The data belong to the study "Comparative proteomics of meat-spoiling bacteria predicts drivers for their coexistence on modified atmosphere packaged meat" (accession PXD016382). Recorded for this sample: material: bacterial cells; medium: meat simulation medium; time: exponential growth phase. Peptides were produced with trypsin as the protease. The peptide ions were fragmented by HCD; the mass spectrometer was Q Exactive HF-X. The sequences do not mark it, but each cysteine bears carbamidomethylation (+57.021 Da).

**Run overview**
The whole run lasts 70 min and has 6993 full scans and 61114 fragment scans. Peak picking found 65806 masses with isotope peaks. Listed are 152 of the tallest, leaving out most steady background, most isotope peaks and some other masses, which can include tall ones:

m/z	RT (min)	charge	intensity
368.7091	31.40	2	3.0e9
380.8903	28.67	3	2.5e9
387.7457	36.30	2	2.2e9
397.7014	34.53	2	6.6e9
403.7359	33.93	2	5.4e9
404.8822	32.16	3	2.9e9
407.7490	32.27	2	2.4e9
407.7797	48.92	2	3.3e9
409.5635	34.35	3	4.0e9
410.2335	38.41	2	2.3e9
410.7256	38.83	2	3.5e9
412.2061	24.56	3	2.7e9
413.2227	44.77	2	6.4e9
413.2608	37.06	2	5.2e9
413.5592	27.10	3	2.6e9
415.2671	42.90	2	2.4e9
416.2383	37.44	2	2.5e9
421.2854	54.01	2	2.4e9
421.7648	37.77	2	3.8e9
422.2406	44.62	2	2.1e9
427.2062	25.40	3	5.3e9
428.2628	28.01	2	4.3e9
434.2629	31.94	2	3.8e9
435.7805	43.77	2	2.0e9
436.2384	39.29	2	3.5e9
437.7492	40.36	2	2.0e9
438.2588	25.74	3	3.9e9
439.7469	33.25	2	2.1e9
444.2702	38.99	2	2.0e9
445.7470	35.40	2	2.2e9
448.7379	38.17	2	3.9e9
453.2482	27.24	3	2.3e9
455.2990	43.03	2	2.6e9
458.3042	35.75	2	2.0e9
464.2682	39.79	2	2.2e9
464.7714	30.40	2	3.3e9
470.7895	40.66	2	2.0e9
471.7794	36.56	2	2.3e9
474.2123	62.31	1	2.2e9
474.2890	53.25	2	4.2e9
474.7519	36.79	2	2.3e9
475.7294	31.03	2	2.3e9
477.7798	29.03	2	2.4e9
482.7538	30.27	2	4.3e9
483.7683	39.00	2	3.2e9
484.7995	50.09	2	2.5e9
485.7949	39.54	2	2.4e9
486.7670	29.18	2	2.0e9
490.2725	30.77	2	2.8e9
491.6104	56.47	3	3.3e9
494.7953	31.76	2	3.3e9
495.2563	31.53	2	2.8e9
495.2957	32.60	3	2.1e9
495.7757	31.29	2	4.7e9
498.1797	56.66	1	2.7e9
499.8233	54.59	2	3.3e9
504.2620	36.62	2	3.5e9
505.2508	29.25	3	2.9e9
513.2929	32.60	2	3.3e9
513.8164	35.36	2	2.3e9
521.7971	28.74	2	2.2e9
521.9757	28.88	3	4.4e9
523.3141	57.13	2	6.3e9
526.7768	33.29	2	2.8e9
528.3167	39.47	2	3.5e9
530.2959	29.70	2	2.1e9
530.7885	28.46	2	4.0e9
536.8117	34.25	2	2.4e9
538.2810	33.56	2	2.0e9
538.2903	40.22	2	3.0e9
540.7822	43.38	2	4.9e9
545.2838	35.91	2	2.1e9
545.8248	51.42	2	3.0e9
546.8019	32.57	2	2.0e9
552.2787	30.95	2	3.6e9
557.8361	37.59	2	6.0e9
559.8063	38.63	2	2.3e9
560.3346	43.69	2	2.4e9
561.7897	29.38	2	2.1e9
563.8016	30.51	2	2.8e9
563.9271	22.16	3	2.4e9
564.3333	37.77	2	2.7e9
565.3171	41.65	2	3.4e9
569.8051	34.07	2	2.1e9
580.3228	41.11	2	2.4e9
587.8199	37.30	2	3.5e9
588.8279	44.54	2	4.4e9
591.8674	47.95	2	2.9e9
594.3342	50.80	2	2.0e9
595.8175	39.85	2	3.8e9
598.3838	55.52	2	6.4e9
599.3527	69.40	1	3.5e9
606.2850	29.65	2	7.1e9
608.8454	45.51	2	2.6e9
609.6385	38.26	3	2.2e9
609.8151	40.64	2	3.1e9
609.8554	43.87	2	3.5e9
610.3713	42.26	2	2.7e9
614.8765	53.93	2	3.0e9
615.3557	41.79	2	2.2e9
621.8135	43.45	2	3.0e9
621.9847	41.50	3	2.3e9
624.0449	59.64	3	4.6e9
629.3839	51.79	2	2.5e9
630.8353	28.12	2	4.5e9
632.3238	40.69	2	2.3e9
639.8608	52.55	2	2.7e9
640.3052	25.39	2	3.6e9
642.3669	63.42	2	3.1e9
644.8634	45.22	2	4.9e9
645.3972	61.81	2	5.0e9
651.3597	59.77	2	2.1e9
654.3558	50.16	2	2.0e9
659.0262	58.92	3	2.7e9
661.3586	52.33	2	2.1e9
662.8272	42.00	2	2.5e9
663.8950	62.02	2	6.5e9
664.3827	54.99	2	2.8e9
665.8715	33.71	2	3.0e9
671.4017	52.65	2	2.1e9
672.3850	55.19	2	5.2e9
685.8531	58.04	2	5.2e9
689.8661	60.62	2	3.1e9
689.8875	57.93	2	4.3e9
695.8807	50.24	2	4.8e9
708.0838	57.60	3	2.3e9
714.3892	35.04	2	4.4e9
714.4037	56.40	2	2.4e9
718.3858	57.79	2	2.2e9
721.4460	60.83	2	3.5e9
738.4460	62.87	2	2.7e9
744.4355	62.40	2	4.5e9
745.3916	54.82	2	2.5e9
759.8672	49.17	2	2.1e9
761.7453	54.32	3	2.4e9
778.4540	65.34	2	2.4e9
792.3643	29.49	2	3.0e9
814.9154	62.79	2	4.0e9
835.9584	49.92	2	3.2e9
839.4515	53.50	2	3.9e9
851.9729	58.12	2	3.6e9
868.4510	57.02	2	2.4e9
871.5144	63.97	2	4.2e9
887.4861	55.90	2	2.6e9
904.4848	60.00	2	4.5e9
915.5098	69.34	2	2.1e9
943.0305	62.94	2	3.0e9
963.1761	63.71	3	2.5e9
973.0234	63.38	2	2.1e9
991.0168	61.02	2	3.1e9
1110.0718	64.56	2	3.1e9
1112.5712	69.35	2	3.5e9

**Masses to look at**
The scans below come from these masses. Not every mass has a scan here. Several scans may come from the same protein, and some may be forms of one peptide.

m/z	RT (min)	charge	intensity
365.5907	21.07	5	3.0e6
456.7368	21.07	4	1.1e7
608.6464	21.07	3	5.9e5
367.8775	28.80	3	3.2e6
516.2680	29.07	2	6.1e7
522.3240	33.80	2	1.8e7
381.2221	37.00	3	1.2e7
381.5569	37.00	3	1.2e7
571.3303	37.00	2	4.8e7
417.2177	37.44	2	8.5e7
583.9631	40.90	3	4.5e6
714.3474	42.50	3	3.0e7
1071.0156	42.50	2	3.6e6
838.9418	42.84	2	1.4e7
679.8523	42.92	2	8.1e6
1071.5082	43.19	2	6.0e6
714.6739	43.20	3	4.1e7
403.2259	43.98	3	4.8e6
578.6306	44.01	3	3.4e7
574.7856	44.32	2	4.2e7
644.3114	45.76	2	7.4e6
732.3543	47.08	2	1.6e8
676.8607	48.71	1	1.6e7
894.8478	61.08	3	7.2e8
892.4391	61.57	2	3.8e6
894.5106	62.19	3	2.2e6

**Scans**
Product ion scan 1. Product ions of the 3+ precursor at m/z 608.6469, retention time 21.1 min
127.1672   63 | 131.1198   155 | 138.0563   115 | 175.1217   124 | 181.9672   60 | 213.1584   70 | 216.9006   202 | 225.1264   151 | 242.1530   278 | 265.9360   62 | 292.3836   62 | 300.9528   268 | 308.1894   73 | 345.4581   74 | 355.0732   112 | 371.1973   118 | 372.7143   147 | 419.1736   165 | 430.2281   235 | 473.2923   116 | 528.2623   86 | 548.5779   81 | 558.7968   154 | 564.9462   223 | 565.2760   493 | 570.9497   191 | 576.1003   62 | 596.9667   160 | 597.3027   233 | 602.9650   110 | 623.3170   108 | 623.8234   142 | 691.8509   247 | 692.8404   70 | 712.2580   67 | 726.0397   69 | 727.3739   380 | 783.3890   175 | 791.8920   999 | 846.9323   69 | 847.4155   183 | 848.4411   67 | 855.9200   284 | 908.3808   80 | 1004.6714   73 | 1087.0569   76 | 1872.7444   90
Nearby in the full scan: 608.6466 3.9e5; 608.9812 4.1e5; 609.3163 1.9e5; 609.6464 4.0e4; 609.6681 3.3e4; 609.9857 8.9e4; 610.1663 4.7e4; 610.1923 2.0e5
Candidates, best first:
#1 IQEAHEKEDRDAVQR: 0.99
Source protein: ATP synthase epsilon chain (atpC, A0AAW8R7V2)
Annotation:
y1: 175.1217
y4: 473.2923
y6 2+: 372.7143
y7 2+: 430.2281
y9 2+: 558.7968
y10 2+: 623.3170
y11 2+: 691.8509
y12 2+: 727.3739
y13 2+: 791.8920
y13 3+: 528.2623
y14 2+: 855.9200
y14 3+: 570.9497
b2: 242.1530
b3: 371.1973
y14-NH3 2+: 847.4155
b2-NH3: 225.1264
precursor-NH3 3+: 602.9650
y10 2+ isotope: 623.8234

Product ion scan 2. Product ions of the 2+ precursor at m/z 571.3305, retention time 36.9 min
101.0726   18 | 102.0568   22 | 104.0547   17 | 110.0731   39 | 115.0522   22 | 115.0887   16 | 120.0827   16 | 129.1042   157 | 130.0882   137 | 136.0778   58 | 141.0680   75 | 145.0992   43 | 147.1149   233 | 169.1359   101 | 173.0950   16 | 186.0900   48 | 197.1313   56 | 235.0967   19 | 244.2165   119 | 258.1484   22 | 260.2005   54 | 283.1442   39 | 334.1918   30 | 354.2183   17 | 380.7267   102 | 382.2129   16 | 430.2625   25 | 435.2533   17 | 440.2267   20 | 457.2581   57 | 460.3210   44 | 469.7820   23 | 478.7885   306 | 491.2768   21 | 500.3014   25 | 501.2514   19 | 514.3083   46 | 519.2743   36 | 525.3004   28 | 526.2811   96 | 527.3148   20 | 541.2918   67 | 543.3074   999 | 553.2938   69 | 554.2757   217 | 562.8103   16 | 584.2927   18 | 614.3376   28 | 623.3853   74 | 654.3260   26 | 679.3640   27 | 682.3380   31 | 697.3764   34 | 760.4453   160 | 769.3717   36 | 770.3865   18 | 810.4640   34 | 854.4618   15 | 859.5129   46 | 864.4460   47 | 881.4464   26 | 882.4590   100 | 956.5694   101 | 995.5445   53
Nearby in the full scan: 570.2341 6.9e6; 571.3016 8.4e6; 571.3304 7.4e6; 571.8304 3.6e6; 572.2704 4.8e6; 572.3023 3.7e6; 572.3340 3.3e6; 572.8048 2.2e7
Candidates, best first:
#1 GGAPVHYSLIK: 0.99
Source protein: Methionyl-tRNA formyltransferase (fmt, A0A5F0MC97)
Annotation:
y1: 147.1149
y2: 260.2005
y4: 460.3210
y5: 623.3853
y6: 760.4453
y6 2+: 380.7267
y7: 859.5129
y7 2+: 430.2625
y8: 956.5694
y8 2+: 478.7885
y9 2+: 514.3083
b2: 115.0522
b3: 186.0900
b4: 283.1442
b5: 382.2129
b6: 519.2743
b7: 682.3380
b8: 769.3717
b9: 882.4590
b10: 995.5445
y1-H2O: 129.1042
y1-NH3: 130.0882
y8-H2O 2+: 469.7820
b9-H2O: 864.4460
a5: 354.2183
a6: 491.2768
a9: 854.4618
internal-PV-CO: 169.1359
internal-PV: 197.1313
internal-PVH: 334.1918
internal-HYSL: 501.2514
internal-PVHYS: 584.2927
internal-PVHYSL: 697.3764
immonium H: 110.0731
immonium Y: 136.0778

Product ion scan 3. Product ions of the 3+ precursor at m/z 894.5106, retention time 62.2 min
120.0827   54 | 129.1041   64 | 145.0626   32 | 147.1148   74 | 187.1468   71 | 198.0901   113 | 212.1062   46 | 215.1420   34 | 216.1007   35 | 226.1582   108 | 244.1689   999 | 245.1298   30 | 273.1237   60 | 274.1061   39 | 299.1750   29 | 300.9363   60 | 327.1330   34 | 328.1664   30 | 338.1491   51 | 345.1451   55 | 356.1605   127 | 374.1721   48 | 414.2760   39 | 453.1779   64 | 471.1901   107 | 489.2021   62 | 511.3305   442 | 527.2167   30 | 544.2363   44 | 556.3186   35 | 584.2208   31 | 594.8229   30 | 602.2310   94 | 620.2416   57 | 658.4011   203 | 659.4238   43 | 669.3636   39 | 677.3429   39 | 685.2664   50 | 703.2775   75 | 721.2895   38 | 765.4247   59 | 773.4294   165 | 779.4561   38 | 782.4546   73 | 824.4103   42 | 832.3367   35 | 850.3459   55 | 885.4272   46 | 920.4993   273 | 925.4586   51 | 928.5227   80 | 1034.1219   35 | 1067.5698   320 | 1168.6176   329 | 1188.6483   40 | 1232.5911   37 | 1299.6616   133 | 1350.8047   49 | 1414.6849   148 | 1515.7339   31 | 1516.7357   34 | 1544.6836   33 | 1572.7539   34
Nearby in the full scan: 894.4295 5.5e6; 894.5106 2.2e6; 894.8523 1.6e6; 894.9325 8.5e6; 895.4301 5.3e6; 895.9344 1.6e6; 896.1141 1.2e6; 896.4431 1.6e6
Candidates, best first:
#1 TLDGEVGILPQHAPIIVPLSIDEVR: 0.30
#2 something unlisted: 0.70
Source protein: ATP synthase epsilon chain (atpC, A0AAW8R7V2), if the peptide is right
Annotation:
y8: 928.5227
y12: 1350.8047
y19 2+: 1034.1219
b2: 215.1420
a2: 187.1468

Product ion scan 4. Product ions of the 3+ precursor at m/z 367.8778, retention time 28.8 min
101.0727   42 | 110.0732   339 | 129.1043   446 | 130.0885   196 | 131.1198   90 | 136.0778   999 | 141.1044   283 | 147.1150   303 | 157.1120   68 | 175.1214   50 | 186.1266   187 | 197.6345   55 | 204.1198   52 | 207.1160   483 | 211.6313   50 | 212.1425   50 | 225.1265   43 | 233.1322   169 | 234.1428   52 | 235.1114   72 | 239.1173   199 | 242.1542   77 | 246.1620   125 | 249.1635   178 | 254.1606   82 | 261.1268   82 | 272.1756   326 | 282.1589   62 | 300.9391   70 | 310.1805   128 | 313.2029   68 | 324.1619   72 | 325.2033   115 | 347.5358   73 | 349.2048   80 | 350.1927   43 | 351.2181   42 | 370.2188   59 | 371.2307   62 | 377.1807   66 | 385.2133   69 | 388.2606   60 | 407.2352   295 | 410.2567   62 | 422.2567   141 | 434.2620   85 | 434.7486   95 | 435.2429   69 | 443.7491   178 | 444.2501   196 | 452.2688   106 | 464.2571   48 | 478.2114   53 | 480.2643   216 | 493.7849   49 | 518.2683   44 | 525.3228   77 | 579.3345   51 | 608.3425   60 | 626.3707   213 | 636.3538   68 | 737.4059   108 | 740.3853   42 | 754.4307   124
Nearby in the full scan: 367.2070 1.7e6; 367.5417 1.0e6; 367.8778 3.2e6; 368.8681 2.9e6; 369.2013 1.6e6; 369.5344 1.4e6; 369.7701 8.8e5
Candidates, best first:
#1 AYIQTHQIK: 0.98
Source protein: Sigma 54-interacting transcriptional regulator (MX635_09345, A0AAW8RAA6)
Annotation:
y1: 147.1150
y3: 388.2606
y4: 525.3228
y5: 626.3707
y6: 754.4307
y7 2+: 434.2620
b2: 235.1114
y1-H2O: 129.1043
y1-NH3: 130.0885
y3-NH3: 371.2307
y6-NH3: 737.4059
a2: 207.1160
internal-IQTH: 480.2643
immonium Q: 101.0727
immonium H: 110.0732
immonium Y: 136.0778

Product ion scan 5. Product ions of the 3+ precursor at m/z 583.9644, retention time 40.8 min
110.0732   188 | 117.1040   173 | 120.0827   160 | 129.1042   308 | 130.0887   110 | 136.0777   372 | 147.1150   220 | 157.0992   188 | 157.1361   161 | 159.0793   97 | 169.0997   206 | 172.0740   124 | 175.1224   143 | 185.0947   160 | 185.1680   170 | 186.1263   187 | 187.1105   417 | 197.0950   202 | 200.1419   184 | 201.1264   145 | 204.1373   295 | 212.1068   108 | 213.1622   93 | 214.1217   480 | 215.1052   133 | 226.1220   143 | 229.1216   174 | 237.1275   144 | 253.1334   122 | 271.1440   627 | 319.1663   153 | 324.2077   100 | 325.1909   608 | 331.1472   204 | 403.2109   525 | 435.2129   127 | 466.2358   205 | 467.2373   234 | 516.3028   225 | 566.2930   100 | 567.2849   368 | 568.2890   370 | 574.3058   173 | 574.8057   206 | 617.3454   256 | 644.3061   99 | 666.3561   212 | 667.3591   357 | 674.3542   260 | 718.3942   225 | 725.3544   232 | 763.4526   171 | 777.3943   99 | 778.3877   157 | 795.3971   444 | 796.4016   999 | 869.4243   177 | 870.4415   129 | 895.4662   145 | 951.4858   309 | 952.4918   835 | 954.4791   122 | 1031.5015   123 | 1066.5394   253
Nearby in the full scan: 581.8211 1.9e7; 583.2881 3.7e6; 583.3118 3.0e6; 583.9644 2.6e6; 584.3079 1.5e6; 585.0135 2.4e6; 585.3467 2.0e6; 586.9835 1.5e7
Candidates, best first:
#1 GM(ox)RPWPGAYTTLGGNR: 0.90
Source protein: Methionyl-tRNA formyltransferase (fmt, A0A5F0MC97)
Annotation:
y1: 175.1224
y4: 403.2109
y5: 516.3028
y6: 617.3454
y7: 718.3942
y9: 952.4918
b5: 644.3061
b8: 869.4243
b8 2+: 435.2129
immonium Y: 136.0777

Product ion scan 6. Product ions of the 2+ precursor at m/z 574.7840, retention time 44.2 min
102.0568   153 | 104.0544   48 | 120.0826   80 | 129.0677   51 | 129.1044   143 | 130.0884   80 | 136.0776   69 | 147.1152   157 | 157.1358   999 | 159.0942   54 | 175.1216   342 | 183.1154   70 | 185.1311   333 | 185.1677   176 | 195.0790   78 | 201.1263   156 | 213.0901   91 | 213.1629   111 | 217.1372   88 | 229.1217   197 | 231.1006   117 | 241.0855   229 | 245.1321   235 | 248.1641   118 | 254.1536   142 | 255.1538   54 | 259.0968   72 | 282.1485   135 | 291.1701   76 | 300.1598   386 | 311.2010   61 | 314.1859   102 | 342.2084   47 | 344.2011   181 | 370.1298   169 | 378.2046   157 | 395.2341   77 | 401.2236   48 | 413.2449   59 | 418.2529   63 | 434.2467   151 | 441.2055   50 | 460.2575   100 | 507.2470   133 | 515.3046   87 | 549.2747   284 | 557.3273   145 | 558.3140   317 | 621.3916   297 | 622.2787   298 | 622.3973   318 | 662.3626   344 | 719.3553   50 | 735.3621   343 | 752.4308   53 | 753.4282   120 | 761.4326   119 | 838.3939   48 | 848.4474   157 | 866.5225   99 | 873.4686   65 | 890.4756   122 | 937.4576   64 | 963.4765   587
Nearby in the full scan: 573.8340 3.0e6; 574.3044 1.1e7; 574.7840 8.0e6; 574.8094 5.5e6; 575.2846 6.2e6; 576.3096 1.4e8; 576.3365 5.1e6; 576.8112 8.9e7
Candidates, best first:
#1 EEEVIDWTK: 0.99
Source protein: Methionyl-tRNA formyltransferase (fmt, A0A5F0MC97)
Annotation:
y1: 147.1152
y2: 248.1641
y3: 434.2467
y4: 549.2747
y5: 662.3626
y6: 761.4326
y7: 890.4756
b2: 259.0968
y1-H2O: 129.1044
y1-NH3: 130.0884
b2-H2O: 241.0855
b3-H2O: 370.1298
a1: 102.0568
a2: 231.1006
internal-EVI: 342.2084
immonium W: 159.0942

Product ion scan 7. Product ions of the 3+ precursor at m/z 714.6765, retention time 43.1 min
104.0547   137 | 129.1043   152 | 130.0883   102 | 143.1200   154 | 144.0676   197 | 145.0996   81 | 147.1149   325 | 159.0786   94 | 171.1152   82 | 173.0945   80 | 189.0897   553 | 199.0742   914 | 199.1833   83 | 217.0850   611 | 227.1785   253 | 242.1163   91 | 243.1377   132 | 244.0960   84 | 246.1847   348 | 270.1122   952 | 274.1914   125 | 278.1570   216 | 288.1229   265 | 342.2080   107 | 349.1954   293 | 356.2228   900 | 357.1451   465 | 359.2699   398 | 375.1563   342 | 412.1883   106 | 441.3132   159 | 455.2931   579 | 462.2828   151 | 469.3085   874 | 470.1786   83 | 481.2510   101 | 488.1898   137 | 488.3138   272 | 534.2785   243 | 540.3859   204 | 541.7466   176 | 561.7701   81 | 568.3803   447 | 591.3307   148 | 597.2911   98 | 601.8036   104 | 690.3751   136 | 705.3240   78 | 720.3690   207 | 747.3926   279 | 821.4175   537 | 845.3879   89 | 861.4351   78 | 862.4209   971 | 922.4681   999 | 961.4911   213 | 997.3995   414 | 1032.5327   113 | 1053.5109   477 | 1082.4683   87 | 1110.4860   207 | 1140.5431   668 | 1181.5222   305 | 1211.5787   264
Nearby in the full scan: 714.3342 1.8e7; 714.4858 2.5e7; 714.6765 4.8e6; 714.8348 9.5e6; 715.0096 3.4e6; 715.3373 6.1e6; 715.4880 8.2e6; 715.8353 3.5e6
Candidates, best first:
#1 VDSENHEDAIAVN(deam)GGVMEVR: 0.90
Source protein: ATP synthase epsilon chain (atpC, A0AAW8R7V2)
Annotation:
y2: 274.1914
y4: 534.2785
y6: 690.3751
y7: 747.3926
y8: 862.4209
y9: 961.4911
y9 2+: 481.2510
y10: 1032.5327
b9: 997.3995
b10: 1110.4860
b11: 1181.5222
y8-NH3: 845.3879
immonium M: 104.0547

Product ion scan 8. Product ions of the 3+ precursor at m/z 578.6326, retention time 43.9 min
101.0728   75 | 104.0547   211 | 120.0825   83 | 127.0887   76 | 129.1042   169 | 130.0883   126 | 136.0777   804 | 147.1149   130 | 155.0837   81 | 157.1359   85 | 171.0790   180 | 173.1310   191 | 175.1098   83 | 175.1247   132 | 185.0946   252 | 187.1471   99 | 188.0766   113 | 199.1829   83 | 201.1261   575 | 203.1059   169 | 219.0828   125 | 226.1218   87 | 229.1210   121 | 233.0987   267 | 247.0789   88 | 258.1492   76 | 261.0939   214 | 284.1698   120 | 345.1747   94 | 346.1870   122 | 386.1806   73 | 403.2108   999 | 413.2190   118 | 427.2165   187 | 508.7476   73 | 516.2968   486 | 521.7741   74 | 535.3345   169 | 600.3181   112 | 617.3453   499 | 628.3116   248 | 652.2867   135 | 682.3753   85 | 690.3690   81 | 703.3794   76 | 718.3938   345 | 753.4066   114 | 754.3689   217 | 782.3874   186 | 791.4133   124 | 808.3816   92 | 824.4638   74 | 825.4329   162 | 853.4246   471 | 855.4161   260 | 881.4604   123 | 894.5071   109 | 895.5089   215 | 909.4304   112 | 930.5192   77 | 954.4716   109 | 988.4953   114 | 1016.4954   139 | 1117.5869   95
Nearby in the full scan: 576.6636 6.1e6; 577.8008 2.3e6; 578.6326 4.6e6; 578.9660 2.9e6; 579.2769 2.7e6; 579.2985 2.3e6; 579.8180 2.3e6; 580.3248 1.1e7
Against scan 5, this peptide measures about 16.00 Da lighter. Shared peaks include that scan's y4, y5, y6 and y7. Moved by the same mass, divided by the ion's charge: scan 5's b5 to 628.3116, b8 to 853.4246, b8 2+ to 427.2165.
Candidates, best first:
#1 GMRPWPGAYTTLGGNR: 0.99
Source protein: Methionyl-tRNA formyltransferase (fmt, A0A5F0MC97)
Annotation:
y3: 346.1870
y4: 403.2108
y5: 516.2968
y6: 617.3453
y7: 718.3938
y8: 881.4604
b3: 345.1747
b5: 628.3116
b7: 782.3874
b8: 853.4246
b8 2+: 427.2165
b9: 1016.4954
b9 2+: 508.7476
y4-NH3: 386.1806
y6-NH3: 600.3181
a8: 825.4329
a9: 988.4953
internal-PG-CO: 127.0887
internal-PG: 155.0837
internal-TT-CO: 175.1098
internal-TT-H2O: 185.0946
internal-TT: 203.1059
internal-PGA: 226.1218
immonium M: 104.0547
immonium Y: 136.0777

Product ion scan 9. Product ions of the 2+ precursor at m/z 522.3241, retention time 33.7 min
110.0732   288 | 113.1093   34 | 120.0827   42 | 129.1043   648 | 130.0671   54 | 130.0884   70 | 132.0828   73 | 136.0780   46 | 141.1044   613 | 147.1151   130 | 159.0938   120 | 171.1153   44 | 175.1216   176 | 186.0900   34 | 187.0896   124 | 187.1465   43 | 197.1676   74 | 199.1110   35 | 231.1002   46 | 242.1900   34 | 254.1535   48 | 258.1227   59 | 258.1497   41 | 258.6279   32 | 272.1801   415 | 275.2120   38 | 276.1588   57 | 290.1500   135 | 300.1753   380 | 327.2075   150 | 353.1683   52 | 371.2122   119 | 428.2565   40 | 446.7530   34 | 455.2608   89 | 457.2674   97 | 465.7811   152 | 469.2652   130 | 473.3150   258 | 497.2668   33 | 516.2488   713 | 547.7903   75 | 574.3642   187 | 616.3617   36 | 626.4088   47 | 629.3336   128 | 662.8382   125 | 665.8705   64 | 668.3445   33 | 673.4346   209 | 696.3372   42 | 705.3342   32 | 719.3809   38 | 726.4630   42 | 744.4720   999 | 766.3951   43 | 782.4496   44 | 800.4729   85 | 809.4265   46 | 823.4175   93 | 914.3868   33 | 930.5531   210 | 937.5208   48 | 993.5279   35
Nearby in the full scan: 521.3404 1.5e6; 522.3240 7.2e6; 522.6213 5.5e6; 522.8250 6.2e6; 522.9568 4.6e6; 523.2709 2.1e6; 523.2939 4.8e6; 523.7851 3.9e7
Candidates, best first:
#1 IWAVTPTKK: 0.99
Source protein: Methionyl-tRNA formyltransferase (fmt, A0A5F0MC97)
Annotation:
y1: 147.1151
y2: 275.2120
y4: 473.3150
y5: 574.3642
y6: 673.4346
y7: 744.4720
y8: 930.5531
y8 2+: 465.7811
b2: 300.1753
b3: 371.2122
y1-H2O: 129.1043
y1-NH3: 130.0884
y7-H2O: 726.4630
y8-NH3 2+: 457.2674
a2: 272.1801
internal-AV: 171.1153
internal-TP: 199.1110
internal-PTK: 327.2075
internal-TPTK: 428.2565
immonium W: 159.0938
Likely co-fragmented peptide: KITETGLGHIPEDR/3 at m/z 522.62, with y1 175.1216, b2 242.1900, y2 290.1500, y4 516.2488, y5 629.3336, y6 766.3951, y7 823.4175, b9 937.5208, y9 993.5279

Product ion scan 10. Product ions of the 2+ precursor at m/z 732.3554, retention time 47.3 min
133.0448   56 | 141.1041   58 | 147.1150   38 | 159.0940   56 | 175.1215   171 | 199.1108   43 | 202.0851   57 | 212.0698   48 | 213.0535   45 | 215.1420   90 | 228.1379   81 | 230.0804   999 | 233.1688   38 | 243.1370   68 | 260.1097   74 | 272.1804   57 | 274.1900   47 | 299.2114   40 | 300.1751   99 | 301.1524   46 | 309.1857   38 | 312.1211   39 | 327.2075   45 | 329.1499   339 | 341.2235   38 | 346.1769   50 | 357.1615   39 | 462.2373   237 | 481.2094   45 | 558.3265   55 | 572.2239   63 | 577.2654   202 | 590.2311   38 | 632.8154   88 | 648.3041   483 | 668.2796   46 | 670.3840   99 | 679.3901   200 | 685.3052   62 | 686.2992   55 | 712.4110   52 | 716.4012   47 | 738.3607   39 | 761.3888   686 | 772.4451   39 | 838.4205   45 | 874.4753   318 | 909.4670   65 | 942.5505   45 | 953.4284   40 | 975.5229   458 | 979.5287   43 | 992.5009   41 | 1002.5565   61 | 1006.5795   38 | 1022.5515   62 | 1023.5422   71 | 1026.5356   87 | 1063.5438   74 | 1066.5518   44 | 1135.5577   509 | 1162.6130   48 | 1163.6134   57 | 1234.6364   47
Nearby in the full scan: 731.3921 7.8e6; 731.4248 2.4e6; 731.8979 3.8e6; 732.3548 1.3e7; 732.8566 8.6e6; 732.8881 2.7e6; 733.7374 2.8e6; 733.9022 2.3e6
Candidates, best first:
#1 DNVCTIIADSAER: 0.99
Source protein: ATP synthase epsilon chain (atpC, A0AAW8R7V2)
Annotation:
y1: 175.1215
y4: 462.2373
y5: 577.2654
y6: 648.3041
y7: 761.3888
y8: 874.4753
y9: 975.5229
y10: 1135.5577
y11: 1234.6364
b2: 230.0804
b3: 329.1499
b5: 590.2311
b2-H2O: 212.0698
b2-NH3: 213.0535
b3-NH3: 312.1211
b5-H2O: 572.2239
b6-H2O: 685.3052
a2: 202.0851
a3: 301.1524
internal-TI: 215.1420
internal-VC: 260.1097
immonium C(cam): 133.0448

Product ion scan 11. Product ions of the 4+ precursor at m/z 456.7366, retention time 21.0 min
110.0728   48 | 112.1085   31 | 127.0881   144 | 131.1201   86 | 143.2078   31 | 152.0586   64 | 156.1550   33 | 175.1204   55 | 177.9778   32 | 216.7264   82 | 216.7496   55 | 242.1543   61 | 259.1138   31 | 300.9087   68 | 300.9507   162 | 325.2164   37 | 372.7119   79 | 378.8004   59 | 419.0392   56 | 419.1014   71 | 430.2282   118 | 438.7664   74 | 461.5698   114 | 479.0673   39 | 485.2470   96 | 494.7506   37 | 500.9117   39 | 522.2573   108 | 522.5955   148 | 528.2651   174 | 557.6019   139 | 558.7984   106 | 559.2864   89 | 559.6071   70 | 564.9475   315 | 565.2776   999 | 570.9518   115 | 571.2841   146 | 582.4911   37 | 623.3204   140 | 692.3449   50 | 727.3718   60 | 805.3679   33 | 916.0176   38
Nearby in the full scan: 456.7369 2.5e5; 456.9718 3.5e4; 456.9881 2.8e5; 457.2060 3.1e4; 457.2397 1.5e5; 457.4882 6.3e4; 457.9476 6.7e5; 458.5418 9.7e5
Same neutral mass as scan 1, at another charge and at about the same time. The peaks in common include that scan's y1, y6 2+, y7 2+, y9 2+, y10 2+, y12 2+, y13 3+ and y14 3+.
Candidates, best first:
#1 IQEAHEKEDRDAVQR: 0.99
Source protein: ATP synthase epsilon chain (atpC, A0AAW8R7V2)
Annotation:
y1: 175.1204
y6 2+: 372.7119
y7 2+: 430.2282
y8 2+: 494.7506
y9 2+: 558.7984
y10 2+: 623.3204
y11 3+: 461.5698
y12 2+: 727.3718
y12 3+: 485.2470
y13 3+: 528.2651
y14 3+: 570.9518
b2: 242.1543
y5-NH3: 571.2841
immonium H: 110.0728

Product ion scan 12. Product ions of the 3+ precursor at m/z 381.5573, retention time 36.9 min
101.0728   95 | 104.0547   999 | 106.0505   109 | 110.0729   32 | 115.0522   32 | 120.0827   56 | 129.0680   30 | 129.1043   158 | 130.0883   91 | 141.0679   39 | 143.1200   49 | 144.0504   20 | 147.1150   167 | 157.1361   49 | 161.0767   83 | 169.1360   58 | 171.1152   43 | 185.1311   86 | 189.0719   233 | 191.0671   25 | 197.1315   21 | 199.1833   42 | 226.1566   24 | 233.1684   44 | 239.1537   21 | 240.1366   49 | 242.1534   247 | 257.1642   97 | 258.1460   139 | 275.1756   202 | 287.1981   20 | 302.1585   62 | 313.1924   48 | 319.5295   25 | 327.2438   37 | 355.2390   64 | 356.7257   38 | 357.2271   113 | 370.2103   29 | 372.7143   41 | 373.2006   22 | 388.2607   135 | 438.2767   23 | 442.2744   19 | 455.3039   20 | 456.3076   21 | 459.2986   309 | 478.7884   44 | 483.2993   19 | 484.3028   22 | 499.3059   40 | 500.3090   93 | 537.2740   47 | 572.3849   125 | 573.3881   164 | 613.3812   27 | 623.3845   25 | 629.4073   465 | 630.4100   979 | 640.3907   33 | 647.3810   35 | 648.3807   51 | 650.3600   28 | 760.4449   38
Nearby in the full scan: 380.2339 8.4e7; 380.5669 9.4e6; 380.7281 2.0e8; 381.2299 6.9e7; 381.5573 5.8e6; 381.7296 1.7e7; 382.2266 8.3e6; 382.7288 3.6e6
Candidates, best first:
#1 GGAPVHYSLIK with an M+1 precursor: 0.80
#2 something unlisted: 0.20
Source protein: Methionyl-tRNA formyltransferase (fmt, A0A5F0MC97), if the peptide is right
Annotation:
y1: 147.1150
y5: 623.3845
y6: 760.4449
y8 2+: 478.7884
y8 3+: 319.5295
b2: 115.0522
y1-H2O: 129.1043
y1-NH3: 130.0883
immonium H: 110.0729

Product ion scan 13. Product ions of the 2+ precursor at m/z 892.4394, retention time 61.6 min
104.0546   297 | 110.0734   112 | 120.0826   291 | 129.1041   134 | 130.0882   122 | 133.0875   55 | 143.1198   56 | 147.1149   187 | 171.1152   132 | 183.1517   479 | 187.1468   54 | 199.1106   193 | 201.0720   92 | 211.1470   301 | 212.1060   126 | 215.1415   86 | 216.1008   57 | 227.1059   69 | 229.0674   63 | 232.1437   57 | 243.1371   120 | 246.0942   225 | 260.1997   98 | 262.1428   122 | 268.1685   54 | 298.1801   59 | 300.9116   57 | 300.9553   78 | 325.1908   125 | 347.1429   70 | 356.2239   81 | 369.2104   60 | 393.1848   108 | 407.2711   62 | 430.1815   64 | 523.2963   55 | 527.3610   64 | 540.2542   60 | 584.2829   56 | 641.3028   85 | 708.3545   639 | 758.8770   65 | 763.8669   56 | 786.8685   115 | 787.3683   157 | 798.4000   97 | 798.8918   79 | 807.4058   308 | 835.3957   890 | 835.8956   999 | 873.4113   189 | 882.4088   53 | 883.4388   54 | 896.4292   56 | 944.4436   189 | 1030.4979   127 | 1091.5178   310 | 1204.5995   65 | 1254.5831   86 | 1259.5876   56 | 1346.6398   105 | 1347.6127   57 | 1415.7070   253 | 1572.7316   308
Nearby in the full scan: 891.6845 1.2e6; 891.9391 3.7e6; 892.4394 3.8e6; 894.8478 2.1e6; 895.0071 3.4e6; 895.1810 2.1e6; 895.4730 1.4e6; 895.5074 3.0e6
Candidates, best first:
#1 LPPEGQEMLFTFMDK with an M+1 precursor: 0.98
Source protein: Sigma 54-interacting transcriptional regulator (MX635_09345, A0AAW8RAA6)
Annotation:
y1: 147.1149
y2: 262.1428
y3: 393.1848
y4: 540.2542
y5: 641.3028
y11: 1346.6398
y13: 1572.7316
y13 2+: 786.8685
y14 2+: 835.3957
b2: 211.1470
b8: 882.4088
y1-H2O: 129.1041
y1-NH3: 130.0882
a2: 183.1517
immonium M: 104.0546
immonium F: 120.0826
y13 2+ isotope: 787.3683
y14 2+ isotope: 835.8956

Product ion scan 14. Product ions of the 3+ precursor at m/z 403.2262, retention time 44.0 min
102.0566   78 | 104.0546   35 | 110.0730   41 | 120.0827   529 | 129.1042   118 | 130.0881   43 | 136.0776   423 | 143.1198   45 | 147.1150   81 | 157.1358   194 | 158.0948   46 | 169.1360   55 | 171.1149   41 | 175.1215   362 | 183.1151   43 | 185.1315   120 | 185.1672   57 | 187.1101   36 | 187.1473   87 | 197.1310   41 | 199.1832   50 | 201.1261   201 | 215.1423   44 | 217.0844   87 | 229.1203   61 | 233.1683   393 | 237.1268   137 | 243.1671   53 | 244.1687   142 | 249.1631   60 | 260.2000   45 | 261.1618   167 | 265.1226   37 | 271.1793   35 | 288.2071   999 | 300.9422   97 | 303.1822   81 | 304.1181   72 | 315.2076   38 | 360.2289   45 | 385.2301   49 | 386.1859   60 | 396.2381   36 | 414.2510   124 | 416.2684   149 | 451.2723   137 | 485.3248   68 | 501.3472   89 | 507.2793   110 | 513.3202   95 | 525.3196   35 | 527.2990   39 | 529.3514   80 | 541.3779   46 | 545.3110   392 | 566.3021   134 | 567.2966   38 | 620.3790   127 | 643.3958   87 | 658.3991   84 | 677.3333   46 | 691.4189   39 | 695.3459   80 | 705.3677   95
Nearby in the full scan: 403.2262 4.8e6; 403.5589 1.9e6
Candidates, best first:
#1 GRLSVEDYLR: 0.99
Source protein: Methionyl-tRNA formyltransferase (fmt, A0A5F0MC97)
Annotation:
y1: 175.1215
y2: 288.2071
y3: 451.2723
y4: 566.3021
y5: 695.3459
b4: 414.2510
b5: 513.3202
y1-NH3: 158.0948
y2-NH3: 271.1793
y5-H2O: 677.3333
b4-H2O: 396.2381
a5: 485.3248
immonium E: 102.0566
immonium Y: 136.0776

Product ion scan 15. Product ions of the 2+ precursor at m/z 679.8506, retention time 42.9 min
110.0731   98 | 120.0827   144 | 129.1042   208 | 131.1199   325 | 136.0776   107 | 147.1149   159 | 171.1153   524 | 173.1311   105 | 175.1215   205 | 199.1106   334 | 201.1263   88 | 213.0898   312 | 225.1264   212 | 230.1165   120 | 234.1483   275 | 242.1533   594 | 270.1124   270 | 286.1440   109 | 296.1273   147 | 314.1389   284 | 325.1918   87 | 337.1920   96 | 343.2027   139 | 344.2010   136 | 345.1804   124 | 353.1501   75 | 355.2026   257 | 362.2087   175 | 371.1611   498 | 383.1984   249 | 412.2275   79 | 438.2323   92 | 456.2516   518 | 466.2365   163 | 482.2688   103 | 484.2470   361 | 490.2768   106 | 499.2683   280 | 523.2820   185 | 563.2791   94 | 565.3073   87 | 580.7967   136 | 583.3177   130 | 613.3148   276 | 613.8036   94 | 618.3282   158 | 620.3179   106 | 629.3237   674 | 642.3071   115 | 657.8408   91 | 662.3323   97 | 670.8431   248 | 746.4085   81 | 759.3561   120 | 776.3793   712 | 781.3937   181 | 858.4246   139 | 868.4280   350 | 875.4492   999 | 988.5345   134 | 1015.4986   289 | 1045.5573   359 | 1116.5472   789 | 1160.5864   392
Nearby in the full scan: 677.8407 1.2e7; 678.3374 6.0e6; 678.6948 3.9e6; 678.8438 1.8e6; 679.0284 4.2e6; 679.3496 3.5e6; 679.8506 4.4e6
Candidates, best first:
#1 TPDGIVYNHQSK: 0.99
Source protein: ATP synthase epsilon chain (atpC, A0AAW8R7V2)
Annotation:
y1: 147.1149
y2: 234.1483
y3: 362.2087
y4: 499.2683
y5: 613.3148
y6: 776.3793
y7: 875.4492
y7 2+: 438.2323
y8: 988.5345
y9: 1045.5573
y9 2+: 523.2820
y10: 1160.5864
y10 2+: 580.7967
y11 2+: 629.3237
b2: 199.1106
b3: 314.1389
b4: 371.1611
b5: 484.2470
b6: 583.3177
b10 2+: 563.2791
y1-H2O: 129.1042
y3-H2O: 344.2010
y3-NH3: 345.1804
y6-NH3: 759.3561
y7-NH3: 858.4246
y11-H2O 2+: 620.3179
b3-H2O: 296.1273
b4-H2O: 353.1501
b5-H2O: 466.2365
b6-H2O: 565.3073
a2: 171.1153
a3: 286.1440
a5: 456.2516
precursor-H2O 2+: 670.8431
internal-PD: 213.0898
internal-PDG: 270.1124
internal-PDGI: 383.1984
internal-PDGIV: 482.2688
internal-IVYN: 490.2768
immonium H: 110.0731
immonium Y: 136.0776

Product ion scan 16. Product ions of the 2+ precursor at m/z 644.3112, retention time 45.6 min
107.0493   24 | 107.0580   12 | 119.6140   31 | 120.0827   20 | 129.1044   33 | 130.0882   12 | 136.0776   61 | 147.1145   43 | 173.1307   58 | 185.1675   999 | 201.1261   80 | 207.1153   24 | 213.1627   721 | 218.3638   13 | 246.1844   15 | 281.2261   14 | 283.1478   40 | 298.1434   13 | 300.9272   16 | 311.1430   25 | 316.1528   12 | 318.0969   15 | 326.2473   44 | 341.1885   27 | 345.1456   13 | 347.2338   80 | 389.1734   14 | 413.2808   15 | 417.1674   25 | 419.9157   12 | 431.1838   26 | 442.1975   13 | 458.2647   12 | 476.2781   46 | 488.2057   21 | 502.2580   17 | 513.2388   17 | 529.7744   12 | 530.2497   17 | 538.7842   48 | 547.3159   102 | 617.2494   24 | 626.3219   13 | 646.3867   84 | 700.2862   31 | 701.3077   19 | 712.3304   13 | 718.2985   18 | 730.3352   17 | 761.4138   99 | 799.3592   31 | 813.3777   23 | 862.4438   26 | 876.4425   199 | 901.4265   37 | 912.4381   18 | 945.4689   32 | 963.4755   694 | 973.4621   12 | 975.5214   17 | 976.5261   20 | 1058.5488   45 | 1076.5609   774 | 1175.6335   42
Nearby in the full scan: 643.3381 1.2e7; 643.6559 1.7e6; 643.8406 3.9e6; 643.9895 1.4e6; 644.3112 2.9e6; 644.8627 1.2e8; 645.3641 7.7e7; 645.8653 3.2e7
Candidates, best first:
#1 ETGVSIMYMEK: 0.90
Source protein: Methionyl-tRNA formyltransferase (fmt, A0A5F0MC97)
Annotation:
y1: 147.1145
y5: 701.3077
y7: 901.4265
y1-NH3: 130.0882
y7-H2O 2+: 442.1975
immonium Y: 136.0776

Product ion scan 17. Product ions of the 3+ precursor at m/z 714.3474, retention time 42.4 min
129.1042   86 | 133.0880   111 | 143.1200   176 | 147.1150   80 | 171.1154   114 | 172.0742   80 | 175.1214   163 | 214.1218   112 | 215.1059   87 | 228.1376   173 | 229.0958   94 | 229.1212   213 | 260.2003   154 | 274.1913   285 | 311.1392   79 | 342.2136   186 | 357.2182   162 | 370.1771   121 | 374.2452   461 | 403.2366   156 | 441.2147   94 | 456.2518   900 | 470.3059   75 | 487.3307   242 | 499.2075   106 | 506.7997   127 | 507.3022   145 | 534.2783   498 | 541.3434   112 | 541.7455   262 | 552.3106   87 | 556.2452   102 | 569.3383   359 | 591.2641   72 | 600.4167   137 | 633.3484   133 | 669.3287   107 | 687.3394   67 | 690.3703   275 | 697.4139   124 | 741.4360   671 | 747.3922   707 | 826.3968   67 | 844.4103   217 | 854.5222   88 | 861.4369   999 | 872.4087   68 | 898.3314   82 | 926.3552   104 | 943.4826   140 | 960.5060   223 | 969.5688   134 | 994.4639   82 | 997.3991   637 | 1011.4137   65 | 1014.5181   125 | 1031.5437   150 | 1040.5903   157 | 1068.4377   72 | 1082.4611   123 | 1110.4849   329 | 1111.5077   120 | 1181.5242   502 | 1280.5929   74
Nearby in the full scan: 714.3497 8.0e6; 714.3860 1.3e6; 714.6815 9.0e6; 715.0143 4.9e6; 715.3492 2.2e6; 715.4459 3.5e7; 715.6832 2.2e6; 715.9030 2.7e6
Against scan 7, this peptide measures about 0.99 Da lighter. Shared peaks include that scan's b9, b10, b11, y2, y4, y6 and y7. Moved by the same mass: scan 7's y8 to 861.4369, y9 to 960.5060, y10 to 1031.5437.
Candidates, best first:
#1 VDSENHEDAIAVNGGVMEVR: 0.99
Source protein: ATP synthase epsilon chain (atpC, A0AAW8R7V2)
Annotation:
y1: 175.1214
y2: 274.1913
y3: 403.2366
y4: 534.2783
y5: 633.3484
y6: 690.3703
y7: 747.3922
y8: 861.4369
y9: 960.5060
y10: 1031.5437
b2: 215.1059
b8: 926.3552
b9: 997.3991
b9 2+: 499.2075
b10: 1110.4849
b11: 1181.5242
b11 2+: 591.2641
b12: 1280.5929
y8-NH3: 844.4103
y9-NH3: 943.4826
y10-NH3: 1014.5181
internal-AV-CO: 143.1200
internal-AV: 171.1154
internal-NG: 172.0742
internal-VN: 214.1218
internal-NGG: 229.0958
internal-EV: 229.1212

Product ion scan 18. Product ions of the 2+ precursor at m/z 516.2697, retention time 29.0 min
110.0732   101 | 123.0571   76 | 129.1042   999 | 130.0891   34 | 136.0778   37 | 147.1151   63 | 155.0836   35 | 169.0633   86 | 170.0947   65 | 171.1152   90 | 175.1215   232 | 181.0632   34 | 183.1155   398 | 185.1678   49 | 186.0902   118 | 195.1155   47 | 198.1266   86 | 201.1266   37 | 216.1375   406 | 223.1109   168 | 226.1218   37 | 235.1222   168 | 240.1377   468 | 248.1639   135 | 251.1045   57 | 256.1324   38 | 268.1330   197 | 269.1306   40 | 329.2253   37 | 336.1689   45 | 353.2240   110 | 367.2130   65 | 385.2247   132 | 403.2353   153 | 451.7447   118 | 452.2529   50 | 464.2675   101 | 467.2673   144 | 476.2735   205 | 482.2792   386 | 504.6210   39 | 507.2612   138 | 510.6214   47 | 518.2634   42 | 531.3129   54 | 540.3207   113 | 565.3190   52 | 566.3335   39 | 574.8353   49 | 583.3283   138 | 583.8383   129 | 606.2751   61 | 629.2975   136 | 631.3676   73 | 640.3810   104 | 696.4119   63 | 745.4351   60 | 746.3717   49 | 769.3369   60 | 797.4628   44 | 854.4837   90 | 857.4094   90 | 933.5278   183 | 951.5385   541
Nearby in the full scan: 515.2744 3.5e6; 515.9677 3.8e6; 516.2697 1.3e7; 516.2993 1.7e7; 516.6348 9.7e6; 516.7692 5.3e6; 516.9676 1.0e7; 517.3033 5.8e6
Candidates, best first:
#1 ERDIDLDR: 0.90
Source protein: ATP synthase epsilon chain (atpC, A0AAW8R7V2)
Annotation:
y1: 175.1215
y3: 403.2353
y4: 518.2634
y6: 746.3717
y7 2+: 451.7447
b5: 629.2975
b7: 857.4094
y3-H2O: 385.2247
b2-NH3: 269.1306
precursor-H2O 2+: 507.2612

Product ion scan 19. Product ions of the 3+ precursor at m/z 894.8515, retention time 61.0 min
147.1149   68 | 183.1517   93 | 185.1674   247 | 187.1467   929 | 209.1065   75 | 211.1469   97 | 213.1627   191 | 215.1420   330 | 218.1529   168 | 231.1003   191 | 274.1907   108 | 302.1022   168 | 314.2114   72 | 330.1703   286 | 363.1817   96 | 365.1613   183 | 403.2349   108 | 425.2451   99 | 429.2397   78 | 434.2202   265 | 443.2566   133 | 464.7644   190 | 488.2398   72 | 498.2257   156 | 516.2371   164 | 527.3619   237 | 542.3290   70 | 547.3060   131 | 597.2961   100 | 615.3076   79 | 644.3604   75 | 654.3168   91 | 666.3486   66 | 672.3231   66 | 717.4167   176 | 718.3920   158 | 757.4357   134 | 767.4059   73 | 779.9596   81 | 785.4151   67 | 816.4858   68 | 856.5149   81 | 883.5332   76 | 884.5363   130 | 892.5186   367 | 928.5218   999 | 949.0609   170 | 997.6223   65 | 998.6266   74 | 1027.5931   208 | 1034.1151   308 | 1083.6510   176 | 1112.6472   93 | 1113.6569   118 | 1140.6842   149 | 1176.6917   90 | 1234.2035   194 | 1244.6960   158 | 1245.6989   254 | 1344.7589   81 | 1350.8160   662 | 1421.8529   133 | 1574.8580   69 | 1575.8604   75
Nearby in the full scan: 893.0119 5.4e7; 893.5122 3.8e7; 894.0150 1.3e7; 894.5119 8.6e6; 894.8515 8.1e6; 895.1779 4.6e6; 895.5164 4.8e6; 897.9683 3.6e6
Candidates, best first:
#1 TLDGEVGILPQHAPIIVPLSIDEVR with an M+1 precursor: 0.99
Source protein: ATP synthase epsilon chain (atpC, A0AAW8R7V2)
Annotation:
y2: 274.1907
y3: 403.2349
y8: 928.5218
y8 2+: 464.7644
y9: 1027.5931
y10: 1140.6842
y12: 1350.8160
y13: 1421.8529
y14 2+: 779.9596
y16 2+: 892.5186
y17 2+: 949.0609
y19 2+: 1034.1151
y20 2+: 1083.6510
y22 2+: 1176.6917
y23 2+: 1234.2035
b2: 215.1420
b3: 330.1703
b5: 516.2371
b6: 615.3076
b7: 672.3231
b8: 785.4151
b5-H2O: 498.2257
b6-H2O: 597.2961
b7-H2O: 654.3168
b8-H2O: 767.4059
b24-NH3 2+: 1245.6989
a2: 187.1467
a5: 488.2398
internal-LP-CO: 183.1517
internal-IV-CO: 185.1674
internal-HA: 209.1065
internal-LP: 211.1469
internal-IV: 213.1627
internal-DGE: 302.1022
internal-LSI: 314.2114
internal-PQH: 363.1817
internal-LSID: 429.2397
internal-PQHA: 434.2202
internal-PQHAPI: 644.3604

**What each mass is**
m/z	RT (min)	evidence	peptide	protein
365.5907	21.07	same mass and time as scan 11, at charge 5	IQEAHEKEDRDAVQR	atpC
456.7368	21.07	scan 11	IQEAHEKEDRDAVQR	atpC
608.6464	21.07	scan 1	IQEAHEKEDRDAVQR	atpC
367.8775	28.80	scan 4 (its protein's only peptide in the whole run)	AYIQTHQIK	Sigma 54-interacting transcriptional regulator (A0AAW8RAA6) (rests on one peptide)
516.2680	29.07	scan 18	ERDIDLDR	atpC
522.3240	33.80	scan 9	IWAVTPTKK	fmt
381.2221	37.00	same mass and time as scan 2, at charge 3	GGAPVHYSLIK	fmt
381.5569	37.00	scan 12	GGAPVHYSLIK with an M+1 precursor (uncertain)	fmt, if the peptide is right
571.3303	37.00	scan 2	GGAPVHYSLIK	fmt
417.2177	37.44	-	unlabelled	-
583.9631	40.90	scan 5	GM(ox)RPWPGAYTTLGGNR	fmt
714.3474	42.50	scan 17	VDSENHEDAIAVNGGVMEVR	atpC
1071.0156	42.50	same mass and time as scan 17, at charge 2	VDSENHEDAIAVNGGVMEVR	atpC
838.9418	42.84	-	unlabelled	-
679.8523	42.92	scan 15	TPDGIVYNHQSK	atpC
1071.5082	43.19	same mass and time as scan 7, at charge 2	VDSENHEDAIAVN(deam)GGVMEVR	atpC
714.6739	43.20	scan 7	VDSENHEDAIAVN(deam)GGVMEVR	atpC
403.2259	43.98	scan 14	GRLSVEDYLR	fmt
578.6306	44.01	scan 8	GMRPWPGAYTTLGGNR	fmt
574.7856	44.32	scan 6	EEEVIDWTK	fmt
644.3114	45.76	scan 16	ETGVSIMYMEK	fmt
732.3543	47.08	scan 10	DNVCTIIADSAER	atpC
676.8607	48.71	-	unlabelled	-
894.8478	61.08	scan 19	TLDGEVGILPQHAPIIVPLSIDEVR with an M+1 precursor	atpC
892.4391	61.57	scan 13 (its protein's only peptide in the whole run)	LPPEGQEMLFTFMDK with an M+1 precursor	Sigma 54-interacting transcriptional regulator (A0AAW8RAA6) (rests on one peptide)
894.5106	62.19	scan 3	TLDGEVGILPQHAPIIVPLSIDEVR (only a guess)	atpC, if the peptide is right

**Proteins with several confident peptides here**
- Scans 1, 7, 10, 11, 15, 17, 18 and 19: 6 peptides of ATP synthase epsilon chain (atpC, A0AAW8R7V2). These scans cover residues 10-21, 27-51, 55-95 and 107-121 of its 140 residues. Scan 3 may belong here too.
- Scans 2, 5, 6, 8, 9, 14 and 16: 6 peptides of Methionyl-tRNA formyltransferase (fmt, A0A5F0MC97). These scans cover residues 117-127, 131-141, 208-216, 227-242, 245-253 and 291-300 of its 316 residues. Scan 12 may belong here too.
- Scans 4 and 13: 2 peptides of Sigma 54-interacting transcriptional regulator (MX635_09345, A0AAW8RAA6). These scans cover residues 190-204 and 588-596 of its 887 residues.